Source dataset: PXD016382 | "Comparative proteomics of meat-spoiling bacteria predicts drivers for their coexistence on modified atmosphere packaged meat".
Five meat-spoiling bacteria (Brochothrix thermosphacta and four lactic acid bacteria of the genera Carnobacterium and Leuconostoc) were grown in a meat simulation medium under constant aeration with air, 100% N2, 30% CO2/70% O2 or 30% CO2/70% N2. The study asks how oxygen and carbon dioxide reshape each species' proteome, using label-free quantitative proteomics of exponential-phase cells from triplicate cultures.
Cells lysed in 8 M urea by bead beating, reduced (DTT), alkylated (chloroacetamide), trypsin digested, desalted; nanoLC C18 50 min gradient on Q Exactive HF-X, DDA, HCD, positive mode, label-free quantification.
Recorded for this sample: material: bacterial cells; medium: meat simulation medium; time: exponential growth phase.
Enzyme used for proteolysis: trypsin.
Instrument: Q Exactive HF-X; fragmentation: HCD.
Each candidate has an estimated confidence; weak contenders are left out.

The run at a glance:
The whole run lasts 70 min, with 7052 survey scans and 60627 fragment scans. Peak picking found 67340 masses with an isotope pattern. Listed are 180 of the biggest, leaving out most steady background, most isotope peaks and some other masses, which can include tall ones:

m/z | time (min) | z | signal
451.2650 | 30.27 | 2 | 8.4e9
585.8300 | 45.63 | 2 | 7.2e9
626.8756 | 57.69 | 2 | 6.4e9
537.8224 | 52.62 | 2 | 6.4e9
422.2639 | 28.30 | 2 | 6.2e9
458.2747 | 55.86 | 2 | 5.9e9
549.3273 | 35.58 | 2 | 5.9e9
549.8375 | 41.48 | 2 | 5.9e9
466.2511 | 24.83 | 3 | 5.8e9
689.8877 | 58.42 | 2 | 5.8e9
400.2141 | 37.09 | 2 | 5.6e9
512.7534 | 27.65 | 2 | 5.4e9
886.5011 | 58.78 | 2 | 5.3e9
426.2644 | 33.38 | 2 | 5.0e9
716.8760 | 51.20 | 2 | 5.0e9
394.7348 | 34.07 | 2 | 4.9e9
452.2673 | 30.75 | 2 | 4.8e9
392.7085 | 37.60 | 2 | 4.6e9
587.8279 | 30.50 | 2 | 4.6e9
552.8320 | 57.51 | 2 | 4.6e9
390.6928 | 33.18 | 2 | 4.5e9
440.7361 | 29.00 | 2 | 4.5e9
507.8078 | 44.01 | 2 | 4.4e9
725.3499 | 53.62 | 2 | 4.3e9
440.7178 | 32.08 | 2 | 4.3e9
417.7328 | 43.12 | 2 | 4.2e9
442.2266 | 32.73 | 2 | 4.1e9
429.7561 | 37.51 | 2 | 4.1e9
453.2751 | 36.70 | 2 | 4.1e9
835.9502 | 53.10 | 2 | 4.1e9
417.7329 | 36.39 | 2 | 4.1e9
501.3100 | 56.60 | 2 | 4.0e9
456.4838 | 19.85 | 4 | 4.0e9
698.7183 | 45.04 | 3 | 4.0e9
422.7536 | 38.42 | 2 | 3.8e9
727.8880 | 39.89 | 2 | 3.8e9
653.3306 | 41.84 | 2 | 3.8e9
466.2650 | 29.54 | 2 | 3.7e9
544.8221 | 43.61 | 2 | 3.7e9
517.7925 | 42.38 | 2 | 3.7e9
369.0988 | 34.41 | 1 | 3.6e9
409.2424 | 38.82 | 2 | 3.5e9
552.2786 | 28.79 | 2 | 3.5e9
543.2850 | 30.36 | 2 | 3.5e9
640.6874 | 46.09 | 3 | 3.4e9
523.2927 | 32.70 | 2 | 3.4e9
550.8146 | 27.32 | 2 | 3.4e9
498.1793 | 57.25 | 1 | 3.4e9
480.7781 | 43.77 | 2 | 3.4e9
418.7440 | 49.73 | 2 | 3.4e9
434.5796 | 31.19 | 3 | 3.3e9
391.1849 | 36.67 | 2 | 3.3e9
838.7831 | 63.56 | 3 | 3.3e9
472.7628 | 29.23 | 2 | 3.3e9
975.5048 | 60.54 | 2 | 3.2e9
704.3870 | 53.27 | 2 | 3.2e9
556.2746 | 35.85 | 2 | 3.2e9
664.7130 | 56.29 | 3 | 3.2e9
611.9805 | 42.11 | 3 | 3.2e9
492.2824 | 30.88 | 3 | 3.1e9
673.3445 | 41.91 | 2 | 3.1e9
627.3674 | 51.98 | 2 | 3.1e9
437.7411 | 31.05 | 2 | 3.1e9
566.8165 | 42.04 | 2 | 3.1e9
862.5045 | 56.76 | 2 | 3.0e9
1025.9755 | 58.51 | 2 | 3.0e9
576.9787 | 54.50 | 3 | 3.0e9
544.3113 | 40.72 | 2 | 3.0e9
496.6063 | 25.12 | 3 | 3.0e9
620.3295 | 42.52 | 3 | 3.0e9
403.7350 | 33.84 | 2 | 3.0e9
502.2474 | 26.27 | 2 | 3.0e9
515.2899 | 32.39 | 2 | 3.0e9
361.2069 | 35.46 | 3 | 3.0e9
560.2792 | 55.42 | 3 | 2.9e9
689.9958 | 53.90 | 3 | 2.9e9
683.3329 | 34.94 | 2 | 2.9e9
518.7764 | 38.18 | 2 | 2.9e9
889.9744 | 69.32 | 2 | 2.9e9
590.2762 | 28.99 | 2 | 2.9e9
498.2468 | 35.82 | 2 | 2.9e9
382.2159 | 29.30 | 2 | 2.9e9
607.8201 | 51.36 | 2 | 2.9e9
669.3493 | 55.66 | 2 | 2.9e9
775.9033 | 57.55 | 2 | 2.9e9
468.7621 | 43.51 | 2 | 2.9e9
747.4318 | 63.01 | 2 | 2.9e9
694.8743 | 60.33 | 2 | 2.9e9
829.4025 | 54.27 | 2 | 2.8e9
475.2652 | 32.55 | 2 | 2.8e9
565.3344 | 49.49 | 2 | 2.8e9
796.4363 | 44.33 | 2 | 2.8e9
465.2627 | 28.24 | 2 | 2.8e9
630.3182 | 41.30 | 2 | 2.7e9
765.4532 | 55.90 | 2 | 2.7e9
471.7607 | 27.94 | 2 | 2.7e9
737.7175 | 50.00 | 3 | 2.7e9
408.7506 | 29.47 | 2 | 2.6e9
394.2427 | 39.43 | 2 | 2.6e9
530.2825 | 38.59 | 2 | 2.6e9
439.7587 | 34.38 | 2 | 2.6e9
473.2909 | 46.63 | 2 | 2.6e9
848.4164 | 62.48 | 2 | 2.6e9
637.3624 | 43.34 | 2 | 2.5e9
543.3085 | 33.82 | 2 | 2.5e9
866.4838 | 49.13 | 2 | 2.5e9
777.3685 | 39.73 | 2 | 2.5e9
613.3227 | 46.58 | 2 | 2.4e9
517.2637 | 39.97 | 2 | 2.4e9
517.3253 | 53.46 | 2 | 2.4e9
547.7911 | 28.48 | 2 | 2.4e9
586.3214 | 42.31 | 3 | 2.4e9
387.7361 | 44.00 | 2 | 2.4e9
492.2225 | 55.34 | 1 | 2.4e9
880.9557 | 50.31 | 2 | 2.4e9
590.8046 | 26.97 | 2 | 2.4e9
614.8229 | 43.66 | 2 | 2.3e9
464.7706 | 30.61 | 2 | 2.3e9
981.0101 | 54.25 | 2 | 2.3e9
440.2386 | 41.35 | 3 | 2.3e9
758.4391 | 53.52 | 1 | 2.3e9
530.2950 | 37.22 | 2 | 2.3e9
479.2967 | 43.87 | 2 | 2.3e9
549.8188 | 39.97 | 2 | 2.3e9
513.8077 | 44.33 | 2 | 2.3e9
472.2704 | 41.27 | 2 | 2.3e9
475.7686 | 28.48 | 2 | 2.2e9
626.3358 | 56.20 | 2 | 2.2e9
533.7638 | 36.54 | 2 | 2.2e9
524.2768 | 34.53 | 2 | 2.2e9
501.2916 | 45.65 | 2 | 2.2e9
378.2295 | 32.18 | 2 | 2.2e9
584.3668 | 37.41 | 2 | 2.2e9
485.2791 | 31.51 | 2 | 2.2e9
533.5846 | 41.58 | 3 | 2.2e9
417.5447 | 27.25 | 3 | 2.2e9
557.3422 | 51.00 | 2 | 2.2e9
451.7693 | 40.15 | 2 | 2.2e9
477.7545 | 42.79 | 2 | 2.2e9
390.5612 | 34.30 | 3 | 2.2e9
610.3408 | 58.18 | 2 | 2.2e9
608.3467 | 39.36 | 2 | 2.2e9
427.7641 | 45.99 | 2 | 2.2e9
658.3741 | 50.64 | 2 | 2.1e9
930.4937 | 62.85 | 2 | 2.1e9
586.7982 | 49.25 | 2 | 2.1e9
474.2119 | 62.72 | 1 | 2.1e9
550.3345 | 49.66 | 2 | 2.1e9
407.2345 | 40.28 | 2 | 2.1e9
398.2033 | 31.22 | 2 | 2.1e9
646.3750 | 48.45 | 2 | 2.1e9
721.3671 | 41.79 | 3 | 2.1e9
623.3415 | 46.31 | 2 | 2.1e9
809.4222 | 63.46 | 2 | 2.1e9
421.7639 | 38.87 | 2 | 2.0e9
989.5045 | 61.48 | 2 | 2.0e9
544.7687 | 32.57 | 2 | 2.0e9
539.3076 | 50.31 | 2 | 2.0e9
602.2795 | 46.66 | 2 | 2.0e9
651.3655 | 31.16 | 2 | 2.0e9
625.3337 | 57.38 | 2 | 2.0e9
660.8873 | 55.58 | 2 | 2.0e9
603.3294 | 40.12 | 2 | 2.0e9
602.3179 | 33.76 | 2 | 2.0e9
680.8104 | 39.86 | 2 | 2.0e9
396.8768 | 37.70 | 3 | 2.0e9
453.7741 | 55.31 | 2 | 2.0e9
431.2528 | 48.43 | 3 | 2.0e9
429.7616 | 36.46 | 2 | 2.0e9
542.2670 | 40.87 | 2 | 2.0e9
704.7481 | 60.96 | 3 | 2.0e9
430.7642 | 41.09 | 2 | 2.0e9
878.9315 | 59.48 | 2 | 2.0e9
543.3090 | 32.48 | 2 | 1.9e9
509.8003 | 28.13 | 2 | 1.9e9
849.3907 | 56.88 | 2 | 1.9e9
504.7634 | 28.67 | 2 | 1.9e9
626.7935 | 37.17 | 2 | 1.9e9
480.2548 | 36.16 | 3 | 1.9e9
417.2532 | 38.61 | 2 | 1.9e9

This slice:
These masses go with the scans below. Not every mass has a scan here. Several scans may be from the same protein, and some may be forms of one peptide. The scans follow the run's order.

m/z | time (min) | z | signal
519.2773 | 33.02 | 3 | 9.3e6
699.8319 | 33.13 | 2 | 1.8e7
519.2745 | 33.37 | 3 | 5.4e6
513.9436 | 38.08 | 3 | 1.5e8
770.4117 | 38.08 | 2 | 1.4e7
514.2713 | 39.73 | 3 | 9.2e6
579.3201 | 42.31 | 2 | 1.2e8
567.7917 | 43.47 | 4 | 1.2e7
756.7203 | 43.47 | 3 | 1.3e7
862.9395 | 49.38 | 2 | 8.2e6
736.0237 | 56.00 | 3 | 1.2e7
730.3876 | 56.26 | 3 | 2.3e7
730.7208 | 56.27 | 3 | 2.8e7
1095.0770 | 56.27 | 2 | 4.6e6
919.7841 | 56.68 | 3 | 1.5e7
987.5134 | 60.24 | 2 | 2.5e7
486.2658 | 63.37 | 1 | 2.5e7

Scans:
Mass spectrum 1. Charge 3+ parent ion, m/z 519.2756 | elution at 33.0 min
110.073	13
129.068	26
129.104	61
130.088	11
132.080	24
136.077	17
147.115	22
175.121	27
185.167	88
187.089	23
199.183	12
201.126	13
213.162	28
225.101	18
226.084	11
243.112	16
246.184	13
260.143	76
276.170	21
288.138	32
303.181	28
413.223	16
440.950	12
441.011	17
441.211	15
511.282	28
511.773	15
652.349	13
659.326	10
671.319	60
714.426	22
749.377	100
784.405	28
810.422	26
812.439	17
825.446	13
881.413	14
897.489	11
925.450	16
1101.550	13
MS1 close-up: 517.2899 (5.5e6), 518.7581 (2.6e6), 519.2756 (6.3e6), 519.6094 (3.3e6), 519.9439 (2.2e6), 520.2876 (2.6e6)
Annotation: 110.07 is immonium H, 129.10 is y(1)-18, 130.09 is y(1)-17, 147.12 is y(1), 185.17 is a(2), 213.16 is b(2), 413.22 is y(3), 659.33 is b(6), 671.32 is y(6), 784.41 is y(7), 897.49 is y(8), 1101.55 is y(10)
Top hit: LVNQGM[Oxidation]ILGSNHEK
Confidence in the match: 90%
Close rivals: none

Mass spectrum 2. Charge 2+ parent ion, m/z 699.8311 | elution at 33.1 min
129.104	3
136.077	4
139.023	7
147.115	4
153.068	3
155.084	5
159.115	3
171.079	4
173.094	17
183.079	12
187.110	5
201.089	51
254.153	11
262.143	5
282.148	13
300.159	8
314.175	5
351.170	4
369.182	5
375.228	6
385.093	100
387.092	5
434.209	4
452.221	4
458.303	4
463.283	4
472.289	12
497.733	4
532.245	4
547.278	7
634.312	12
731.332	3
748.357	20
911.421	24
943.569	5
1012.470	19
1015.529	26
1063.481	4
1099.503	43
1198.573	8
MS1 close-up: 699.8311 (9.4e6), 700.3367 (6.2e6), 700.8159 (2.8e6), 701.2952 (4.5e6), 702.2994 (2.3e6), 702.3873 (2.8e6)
Annotation: 129.10 is y(1)-18, 136.08 is immonium Y, 147.12 is y(1), 159.12 is int. VS-28, 173.09 is a(2), 183.08 is b(2)-18, 187.11 is int. VS, 201.09 is b(2), 262.14 is y(2), 282.15 is b(3)-18, 300.16 is b(3), 369.18 is b(4)-18, 375.23 is y(3), 497.73 is y(9)-18^2+, 547.28 is y(5), 634.31 is y(6), 731.33 is y(7)-17, 748.36 is y(7), 911.42 is y(8), 1012.47 is y(9), 1099.50 is y(10), 1198.57 is y(11)
Top hit: EAVSTYNSGDLDK
Confidence in the match: 99%
Close rivals: none

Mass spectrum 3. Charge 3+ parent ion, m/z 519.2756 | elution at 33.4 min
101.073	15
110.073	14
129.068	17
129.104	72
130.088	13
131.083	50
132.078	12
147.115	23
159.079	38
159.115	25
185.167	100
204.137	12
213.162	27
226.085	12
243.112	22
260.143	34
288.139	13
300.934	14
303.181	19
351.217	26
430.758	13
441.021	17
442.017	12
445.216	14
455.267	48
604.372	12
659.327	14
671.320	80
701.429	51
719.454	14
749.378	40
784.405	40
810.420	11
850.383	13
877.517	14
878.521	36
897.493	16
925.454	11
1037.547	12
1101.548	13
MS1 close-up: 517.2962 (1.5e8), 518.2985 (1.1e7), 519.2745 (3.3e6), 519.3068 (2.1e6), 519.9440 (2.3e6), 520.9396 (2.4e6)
Same precursor as scan 1 and at about the same time. Recurring here: that scan's b(2), b(6), y(1), y(6), y(7), y(8) and y(10).
Annotation: 101.07 is immonium Q, 110.07 is immonium H, 129.10 is y(1)-18, 130.09 is y(1)-17, 147.12 is y(1), 185.17 is a(2), 213.16 is b(2), 455.27 is b(4), 659.33 is b(6), 671.32 is y(6), 784.41 is y(7), 878.52 is b(9)-64, 897.49 is y(8), 1037.55 is y(10)-64, 1101.55 is y(10)
Top hit: LVNQGM[Oxidation]ILGSNHEK
Confidence in the match: 90%
Close rivals: none

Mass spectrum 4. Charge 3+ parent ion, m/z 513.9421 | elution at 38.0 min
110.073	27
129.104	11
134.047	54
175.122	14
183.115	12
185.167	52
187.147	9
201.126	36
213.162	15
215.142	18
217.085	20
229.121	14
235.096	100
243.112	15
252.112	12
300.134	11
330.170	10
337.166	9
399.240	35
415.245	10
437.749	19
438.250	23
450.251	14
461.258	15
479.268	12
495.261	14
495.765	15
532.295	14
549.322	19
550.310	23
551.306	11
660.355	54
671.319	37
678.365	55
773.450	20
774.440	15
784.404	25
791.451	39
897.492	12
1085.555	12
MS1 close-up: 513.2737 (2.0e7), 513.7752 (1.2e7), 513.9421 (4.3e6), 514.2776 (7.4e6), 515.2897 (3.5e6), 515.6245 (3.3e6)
Against scan 1, this peptide measures about 16.00 Da lighter. Recurring here: that scan's b(2), y(6), y(7) and y(8). Shifted by that mass: scan 1's y(10) to 1085.56.
Annotation: 110.07 is immonium H, 129.10 is y(1)-18, 185.17 is a(2), 213.16 is b(2), 300.13 is int. NQG, 415.25 is int. GMIL, 495.26 is b(5)-17, 671.32 is y(6), 784.40 is y(7), 897.49 is y(8), 1085.56 is y(10)
Top hit: LVNQGMILGSNHEK
Confidence in the match: 90%
Close rivals: none

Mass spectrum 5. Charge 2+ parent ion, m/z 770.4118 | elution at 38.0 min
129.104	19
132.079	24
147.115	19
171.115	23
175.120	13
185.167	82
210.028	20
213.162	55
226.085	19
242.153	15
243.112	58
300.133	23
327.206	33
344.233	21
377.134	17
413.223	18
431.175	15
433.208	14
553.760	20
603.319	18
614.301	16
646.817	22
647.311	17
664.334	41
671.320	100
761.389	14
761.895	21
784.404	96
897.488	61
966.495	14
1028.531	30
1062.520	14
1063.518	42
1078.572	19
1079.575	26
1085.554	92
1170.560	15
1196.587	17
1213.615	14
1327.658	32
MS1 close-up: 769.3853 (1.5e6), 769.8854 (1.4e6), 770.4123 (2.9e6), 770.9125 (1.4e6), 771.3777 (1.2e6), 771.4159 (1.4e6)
Same neutral mass as scan 4, at another charge and at about the same time. Recurring here: scan 4's b(2), y(6), y(7), y(8) and y(10).
Annotation: 129.10 is y(1)-18, 147.12 is y(1), 185.17 is a(2), 213.16 is b(2), 243.11 is int. NQ, 300.13 is int. NQG, 327.21 is b(3), 413.22 is y(3), 431.18 is int. NQGM, 614.30 is y(5), 664.33 is y(12)^2+, 671.32 is y(6), 761.90 is precursor-17^2+, 784.40 is y(7), 897.49 is y(8), 1028.53 is y(9), 1085.55 is y(10), 1196.59 is y(11)-17, 1213.62 is y(11), 1327.66 is y(12)
Top hit: LVNQGMILGSNHEK
Confidence in the match: 99%
Close rivals: none
Another precursor seems to contribute: VAAEGM[Oxidation]TYVAVDGNK, charge 2, m/z 770.88; its peaks: 171.12 is b(2), 242.15 is b(3), 433.21 is y(4), 603.32 is y(6), 966.50 is y(9), 1170.56 is y(11)

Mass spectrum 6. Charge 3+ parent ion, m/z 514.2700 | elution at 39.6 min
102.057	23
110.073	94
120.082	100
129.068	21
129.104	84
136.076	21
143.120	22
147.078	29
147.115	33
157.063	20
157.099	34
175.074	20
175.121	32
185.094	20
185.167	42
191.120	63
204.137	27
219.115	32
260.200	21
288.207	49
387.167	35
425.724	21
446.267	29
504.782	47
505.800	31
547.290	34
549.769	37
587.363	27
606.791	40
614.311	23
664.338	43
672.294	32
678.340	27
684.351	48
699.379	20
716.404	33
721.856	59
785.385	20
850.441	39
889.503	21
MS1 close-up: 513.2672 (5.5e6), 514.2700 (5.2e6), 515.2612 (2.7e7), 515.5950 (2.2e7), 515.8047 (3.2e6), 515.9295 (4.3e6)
Against scan 5, this peptide measures about 0.98 Da heavier. Recurring here: that scan's y(1). Moved by the same mass: that scan's y(6) to 672.29, y(7) to 785.39.
Annotation: 102.06 is immonium E, 110.07 is immonium H, 129.10 is y(1)-18, 147.12 is y(1), 185.17 is a(2), 672.29 is y(6), 785.39 is y(7)
Top hit: LVNQGMILGSN[Deamidated]HEK
Confidence in the match: 50%
Close rivals: FSRGNFNMQVRGK (confidence 10%)

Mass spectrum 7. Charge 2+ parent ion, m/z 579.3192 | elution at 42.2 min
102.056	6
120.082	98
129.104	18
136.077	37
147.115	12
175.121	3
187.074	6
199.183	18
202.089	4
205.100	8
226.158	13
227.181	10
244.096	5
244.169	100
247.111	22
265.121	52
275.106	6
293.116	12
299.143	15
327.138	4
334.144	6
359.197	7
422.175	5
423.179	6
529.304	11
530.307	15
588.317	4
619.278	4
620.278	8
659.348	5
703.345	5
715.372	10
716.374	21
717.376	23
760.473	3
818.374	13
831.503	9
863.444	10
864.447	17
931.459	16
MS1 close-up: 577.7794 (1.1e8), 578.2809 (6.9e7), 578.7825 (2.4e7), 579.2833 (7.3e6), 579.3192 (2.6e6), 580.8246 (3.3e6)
Annotation: 102.06 is immonium E, 175.12 is y(1), 199.18 is a(2), 227.18 is b(2), 588.32 is y(5), 703.35 is y(6), 818.37 is y(7), 931.46 is y(8)
Top hit: LLIDDEGQVR
Confidence in the match: 90%
Close rivals: none

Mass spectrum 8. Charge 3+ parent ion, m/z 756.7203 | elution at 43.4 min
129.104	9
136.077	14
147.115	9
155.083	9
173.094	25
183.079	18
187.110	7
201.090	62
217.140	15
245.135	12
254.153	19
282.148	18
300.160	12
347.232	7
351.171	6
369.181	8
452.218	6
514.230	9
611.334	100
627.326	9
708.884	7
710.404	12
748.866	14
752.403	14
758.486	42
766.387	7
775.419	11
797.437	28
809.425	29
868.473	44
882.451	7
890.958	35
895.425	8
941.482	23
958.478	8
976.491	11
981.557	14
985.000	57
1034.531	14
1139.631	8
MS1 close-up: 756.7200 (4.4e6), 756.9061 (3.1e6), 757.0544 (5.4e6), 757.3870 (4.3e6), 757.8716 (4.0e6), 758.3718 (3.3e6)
Relative to scan 2, the neutral mass is about 869.49 Da heavier. Shared peaks include scan 2's b(2), b(3) and y(1).
Annotation: 129.10 is y(1)-18, 136.08 is immonium Y, 147.12 is y(1), 173.09 is a(2), 183.08 is b(2)-18, 187.11 is int. VS, 201.09 is b(2), 282.15 is b(3)-18, 300.16 is b(3), 347.23 is y(3), 369.18 is b(4)-18, 708.88 is y(12)^2+, 752.40 is y(13)^2+, 775.42 is y(6), 809.43 is y(14)^2+, 882.45 is y(15)-17^2+, 890.96 is y(15)^2+, 941.48 is y(16)^2+, 976.49 is y(17)-17^2+, 985.00 is y(17)^2+, 1034.53 is y(18)^2+
Top hit: EAVSTYNSGDLDKIYHQTVK
Confidence in the match: 99%
Close rivals: none
Another precursor seems to contribute: MLEGTIASVPPQGGR, charge 2, m/z 756.90; its peaks: 245.14 is b(2), 611.33 is y(6), 710.40 is y(7), 797.44 is y(8), 868.47 is y(9), 981.56 is y(10), 1139.63 is y(12)

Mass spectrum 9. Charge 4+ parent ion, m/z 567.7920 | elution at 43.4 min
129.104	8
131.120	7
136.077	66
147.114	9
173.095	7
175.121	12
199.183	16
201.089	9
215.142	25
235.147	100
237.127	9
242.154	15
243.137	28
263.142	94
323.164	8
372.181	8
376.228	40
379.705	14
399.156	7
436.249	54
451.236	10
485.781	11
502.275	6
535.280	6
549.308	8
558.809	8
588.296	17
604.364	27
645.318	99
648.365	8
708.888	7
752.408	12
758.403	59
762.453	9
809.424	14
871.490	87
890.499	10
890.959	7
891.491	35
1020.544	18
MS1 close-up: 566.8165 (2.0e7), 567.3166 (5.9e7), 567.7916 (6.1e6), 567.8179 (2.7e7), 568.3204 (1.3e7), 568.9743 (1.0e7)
The same neutral mass as scan 8, at another charge and at about the same time. Shared peaks include scan 8's b(2), y(1), y(12)^2+, y(13)^2+, y(14)^2+ and y(15)^2+.
Annotation: 129.10 is y(1)-18, 136.08 is immonium Y, 147.11 is y(1), 173.10 is a(2), 201.09 is b(2), 379.71 is y(6)-17^2+, 436.25 is y(7)-17^2+, 708.89 is y(12)^2+, 752.41 is y(13)^2+, 809.42 is y(14)^2+, 871.49 is y(7)-17, 890.96 is y(15)^2+
Top hit: EAVSTYNSGDLDKIYHQTVK
Confidence in the match: 90%
Close rivals: none
Another precursor seems to contribute: IEELLDTTAK, charge 2, m/z 566.82; its peaks: 243.14 is b(2), 372.18 is b(3), 535.28 is y(5), 648.37 is y(6), 890.50 is y(8)

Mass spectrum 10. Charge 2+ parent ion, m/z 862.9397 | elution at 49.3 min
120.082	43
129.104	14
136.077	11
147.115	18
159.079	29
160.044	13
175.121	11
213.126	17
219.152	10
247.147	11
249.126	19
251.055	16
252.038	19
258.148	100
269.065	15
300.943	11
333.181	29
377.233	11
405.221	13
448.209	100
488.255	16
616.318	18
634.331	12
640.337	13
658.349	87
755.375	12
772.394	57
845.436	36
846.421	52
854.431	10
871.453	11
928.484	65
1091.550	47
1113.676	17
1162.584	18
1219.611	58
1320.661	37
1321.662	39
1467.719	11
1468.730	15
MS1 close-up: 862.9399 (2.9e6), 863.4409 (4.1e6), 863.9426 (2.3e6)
Annotation: 120.08 is immonium F, 129.10 is y(1)-18, 136.08 is immonium Y, 147.12 is y(1), 159.08 is b(2), 219.15 is int. VF-28, 247.15 is int. VF, 249.13 is int. FT, 258.15 is b(3), 333.18 is y(3), 405.22 is b(4), 448.21 is y(4), 488.26 is b(5)-18, 616.32 is b(7)-18, 634.33 is b(7), 640.34 is y(6)-18, 658.35 is y(6), 772.39 is y(7), 854.43 is precursor-17^2+, 928.48 is y(9), 1091.55 is y(10), 1162.58 is y(11), 1219.61 is y(12), 1320.66 is y(13), 1321.66 is y(13) isotope, 1467.72 is y(14), 1468.73 is y(14) isotope
Top hit: TGVFTGAYGVNPIN[Deamidated]GEK
Confidence in the match: 99%
Close rivals: none

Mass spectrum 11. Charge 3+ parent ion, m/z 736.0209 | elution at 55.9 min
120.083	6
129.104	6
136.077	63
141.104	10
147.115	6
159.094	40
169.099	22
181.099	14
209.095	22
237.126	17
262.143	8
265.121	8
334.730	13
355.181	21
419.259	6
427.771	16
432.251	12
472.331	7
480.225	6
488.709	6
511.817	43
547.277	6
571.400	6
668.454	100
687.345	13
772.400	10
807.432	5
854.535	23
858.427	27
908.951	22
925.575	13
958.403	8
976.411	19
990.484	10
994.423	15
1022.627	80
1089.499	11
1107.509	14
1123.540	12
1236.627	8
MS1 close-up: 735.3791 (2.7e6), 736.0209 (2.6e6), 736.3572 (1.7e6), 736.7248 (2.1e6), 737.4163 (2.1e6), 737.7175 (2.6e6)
Annotation: 120.08 is immonium F, 129.10 is y(1)-18, 136.08 is immonium Y, 147.12 is y(1), 209.10 is b(2)-18, 262.14 is y(2), 432.25 is y(4), 547.28 is y(5), 687.35 is y(12)^2+, 772.40 is y(14)^2+, 807.43 is y(7), 858.43 is y(16)^2+, 908.95 is y(17)^2+, 990.48 is y(18)^2+, 1123.54 is y(10), 1236.63 is y(11)
Top hit: EPYTGDGLHINSDFLDGLDK
Confidence in the match: 99%
Close rivals: none

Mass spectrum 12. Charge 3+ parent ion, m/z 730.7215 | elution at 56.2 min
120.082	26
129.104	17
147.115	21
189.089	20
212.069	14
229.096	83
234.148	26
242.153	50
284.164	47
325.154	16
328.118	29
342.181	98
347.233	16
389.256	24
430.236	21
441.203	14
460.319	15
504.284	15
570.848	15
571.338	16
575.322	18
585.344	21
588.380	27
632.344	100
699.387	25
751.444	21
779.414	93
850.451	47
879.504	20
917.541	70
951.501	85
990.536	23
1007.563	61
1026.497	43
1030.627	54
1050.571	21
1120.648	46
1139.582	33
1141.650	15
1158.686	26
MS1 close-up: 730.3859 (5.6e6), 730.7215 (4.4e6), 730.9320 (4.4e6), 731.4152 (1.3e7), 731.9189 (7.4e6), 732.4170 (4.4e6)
Annotation: 120.08 is immonium F, 328.12 is int. PDD, 389.26 is y(3), 441.20 is int. PDDI, 504.28 is y(4), 575.32 is y(5), 585.34 is b(6), 632.34 is y(6), 699.39 is b(7), 779.41 is y(7), 850.45 is y(8), 951.50 is y(9), 1026.50 is b(10), 1050.57 is y(10), 1139.58 is b(11)
Top hit: SKGNVVNPDDIVTAFGADTLR isolated at M+1
Confidence in the match: 99%
Close rivals: none

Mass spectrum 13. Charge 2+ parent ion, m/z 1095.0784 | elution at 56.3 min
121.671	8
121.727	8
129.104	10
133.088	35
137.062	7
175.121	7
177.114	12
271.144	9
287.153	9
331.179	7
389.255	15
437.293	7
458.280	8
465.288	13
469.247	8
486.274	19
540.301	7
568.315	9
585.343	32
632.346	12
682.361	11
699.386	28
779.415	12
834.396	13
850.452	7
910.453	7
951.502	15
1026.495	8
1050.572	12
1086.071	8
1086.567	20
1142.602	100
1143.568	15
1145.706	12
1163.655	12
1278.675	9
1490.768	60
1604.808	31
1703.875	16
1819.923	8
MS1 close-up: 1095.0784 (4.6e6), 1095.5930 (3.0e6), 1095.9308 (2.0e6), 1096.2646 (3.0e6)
Annotation: 175.12 is y(1), 271.14 is int. GNV, 389.26 is y(3), 458.28 is a(5), 469.25 is b(5)-17, 486.27 is b(5), 568.32 is b(6)-17, 585.34 is b(6), 632.35 is y(6), 682.36 is b(7)-17, 699.39 is b(7), 779.42 is y(7), 850.45 is y(8), 951.50 is y(9), 1026.50 is b(10), 1050.57 is y(10), 1086.07 is precursor-18^2+, 1086.57 is precursor-17^2+, 1163.66 is y(11), 1278.68 is y(12), 1490.77 is y(14), 1604.81 is y(15), 1703.88 is y(16)
Top hit: SKGNVVNPDDIVTAFGADTLR
Confidence in the match: 98%
Close rivals: none

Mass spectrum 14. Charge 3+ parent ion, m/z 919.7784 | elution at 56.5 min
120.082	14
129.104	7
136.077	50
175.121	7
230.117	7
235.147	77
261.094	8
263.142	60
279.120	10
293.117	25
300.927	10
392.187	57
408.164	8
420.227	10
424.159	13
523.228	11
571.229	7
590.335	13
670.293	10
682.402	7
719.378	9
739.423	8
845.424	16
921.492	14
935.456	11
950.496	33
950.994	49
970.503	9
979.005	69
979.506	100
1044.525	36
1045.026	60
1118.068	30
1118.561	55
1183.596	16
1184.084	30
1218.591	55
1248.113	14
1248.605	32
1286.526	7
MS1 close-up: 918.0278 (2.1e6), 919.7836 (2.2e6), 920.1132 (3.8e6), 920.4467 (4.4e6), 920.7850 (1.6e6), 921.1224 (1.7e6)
Annotation: 120.08 is immonium F, 136.08 is immonium Y, 175.12 is y(1), 230.12 is int. TQ, 235.15 is a(2), 261.09 is int. EM, 263.14 is b(2), 279.12 is int. MF, 293.12 is int. YE, 392.19 is b(3), 408.16 is int. EMF, 420.23 is y(4), 424.16 is int. YEM, 523.23 is b(4), 571.23 is int. YEMF, 590.34 is y(6), 670.29 is b(5), 682.40 is int. PLTQNK, 719.38 is y(7), 845.42 is y(15)^2+, 935.46 is y(9), 950.50 is y(17)^2+, 950.99 is y(17)^2+ isotope, 979.01 is y(18)^2+, 979.51 is y(18)^2+ isotope, 1044.53 is y(19)^2+, 1045.03 is y(19)^2+ isotope, 1118.07 is y(20)^2+, 1118.56 is y(20)^2+ isotope, 1218.59 is y(11), 1248.11 is y(22)^2+, 1248.61 is b(22)^2+
Top hit: VYEMFMGPLTQNKPWSEEGITGSR
Confidence in the match: 90%
Close rivals: none

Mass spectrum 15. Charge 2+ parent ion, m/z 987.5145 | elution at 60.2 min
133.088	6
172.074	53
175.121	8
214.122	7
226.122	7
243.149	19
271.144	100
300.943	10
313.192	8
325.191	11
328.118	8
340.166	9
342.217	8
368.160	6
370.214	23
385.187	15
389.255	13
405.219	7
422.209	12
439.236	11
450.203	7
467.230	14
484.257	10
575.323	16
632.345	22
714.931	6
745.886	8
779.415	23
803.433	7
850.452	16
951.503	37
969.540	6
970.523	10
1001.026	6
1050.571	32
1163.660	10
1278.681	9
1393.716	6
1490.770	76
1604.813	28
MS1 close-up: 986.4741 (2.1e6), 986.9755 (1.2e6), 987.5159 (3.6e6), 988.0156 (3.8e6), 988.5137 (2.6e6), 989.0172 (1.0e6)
Against scan 13, this peptide measures about 215.13 Da lighter. Shared peaks include scan 13's y(7), y(8), y(9), y(10), y(11), y(12), y(14) and y(15). Moved by the same mass: that scan's b(5) to 271.14 (b(3) here), b(6) to 370.21 (b(4) here), b(7) to 484.26 (b(5) here).
Annotation: 172.07 is b(2), 175.12 is y(1), 214.12 is int. NV, 243.15 is a(3), 271.14 is b(3), 313.19 is int. NVV, 328.12 is int. PDD, 342.22 is a(4), 370.21 is b(4), 389.26 is y(3), 467.23 is b(5)-17, 484.26 is b(5), 575.32 is y(5), 632.35 is y(6), 745.89 is y(14)^2+, 779.42 is y(7), 850.45 is y(8), 951.50 is y(9), 1050.57 is y(10), 1163.66 is y(11), 1278.68 is y(12), 1393.72 is y(13), 1490.77 is y(14), 1604.81 is y(15)
Top hit: GNVVNPDDIVTAFGADTLR
Confidence in the match: 99%
Close rivals: none

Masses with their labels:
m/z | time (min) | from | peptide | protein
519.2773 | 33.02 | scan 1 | LVNQGM[Oxidation]ILGSNHEK | leuS
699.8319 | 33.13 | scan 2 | EAVSTYNSGDLDK | leuS
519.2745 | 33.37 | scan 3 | LVNQGM[Oxidation]ILGSNHEK | leuS
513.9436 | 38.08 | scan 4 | LVNQGMILGSNHEK | leuS
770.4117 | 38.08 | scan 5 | LVNQGMILGSNHEK | leuS
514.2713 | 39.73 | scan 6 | LVNQGMILGSN[Deamidated]HEK (uncertain) | leuS, if the peptide is right
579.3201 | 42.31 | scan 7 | LLIDDEGQVR | leuS
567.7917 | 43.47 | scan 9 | EAVSTYNSGDLDKIYHQTVK | leuS
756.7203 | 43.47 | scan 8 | EAVSTYNSGDLDKIYHQTVK | leuS
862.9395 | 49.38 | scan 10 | TGVFTGAYGVNPIN[Deamidated]GEK | leuS
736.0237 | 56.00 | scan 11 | EPYTGDGLHINSDFLDGLDK | leuS
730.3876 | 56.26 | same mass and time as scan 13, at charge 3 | SKGNVVNPDDIVTAFGADTLR | leuS
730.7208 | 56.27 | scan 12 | SKGNVVNPDDIVTAFGADTLR isolated at M+1 | leuS
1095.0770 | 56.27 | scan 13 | SKGNVVNPDDIVTAFGADTLR | leuS
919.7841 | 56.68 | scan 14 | VYEMFMGPLTQNKPWSEEGITGSR | leuS
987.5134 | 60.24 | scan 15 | GNVVNPDDIVTAFGADTLR | leuS
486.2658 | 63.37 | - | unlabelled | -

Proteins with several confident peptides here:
- Scans 1, 2, 3, 4, 5, 7, 8, 9, 10, 11, 12, 13, 14 and 15: 9 peptides of Leucine--tRNA ligase (leuS, A0AB35FZN8). These scans cover residues 301-317, 368-387, 562-575, 579-623 and 632-661 of its 803 residues. Scan 6 may belong here too.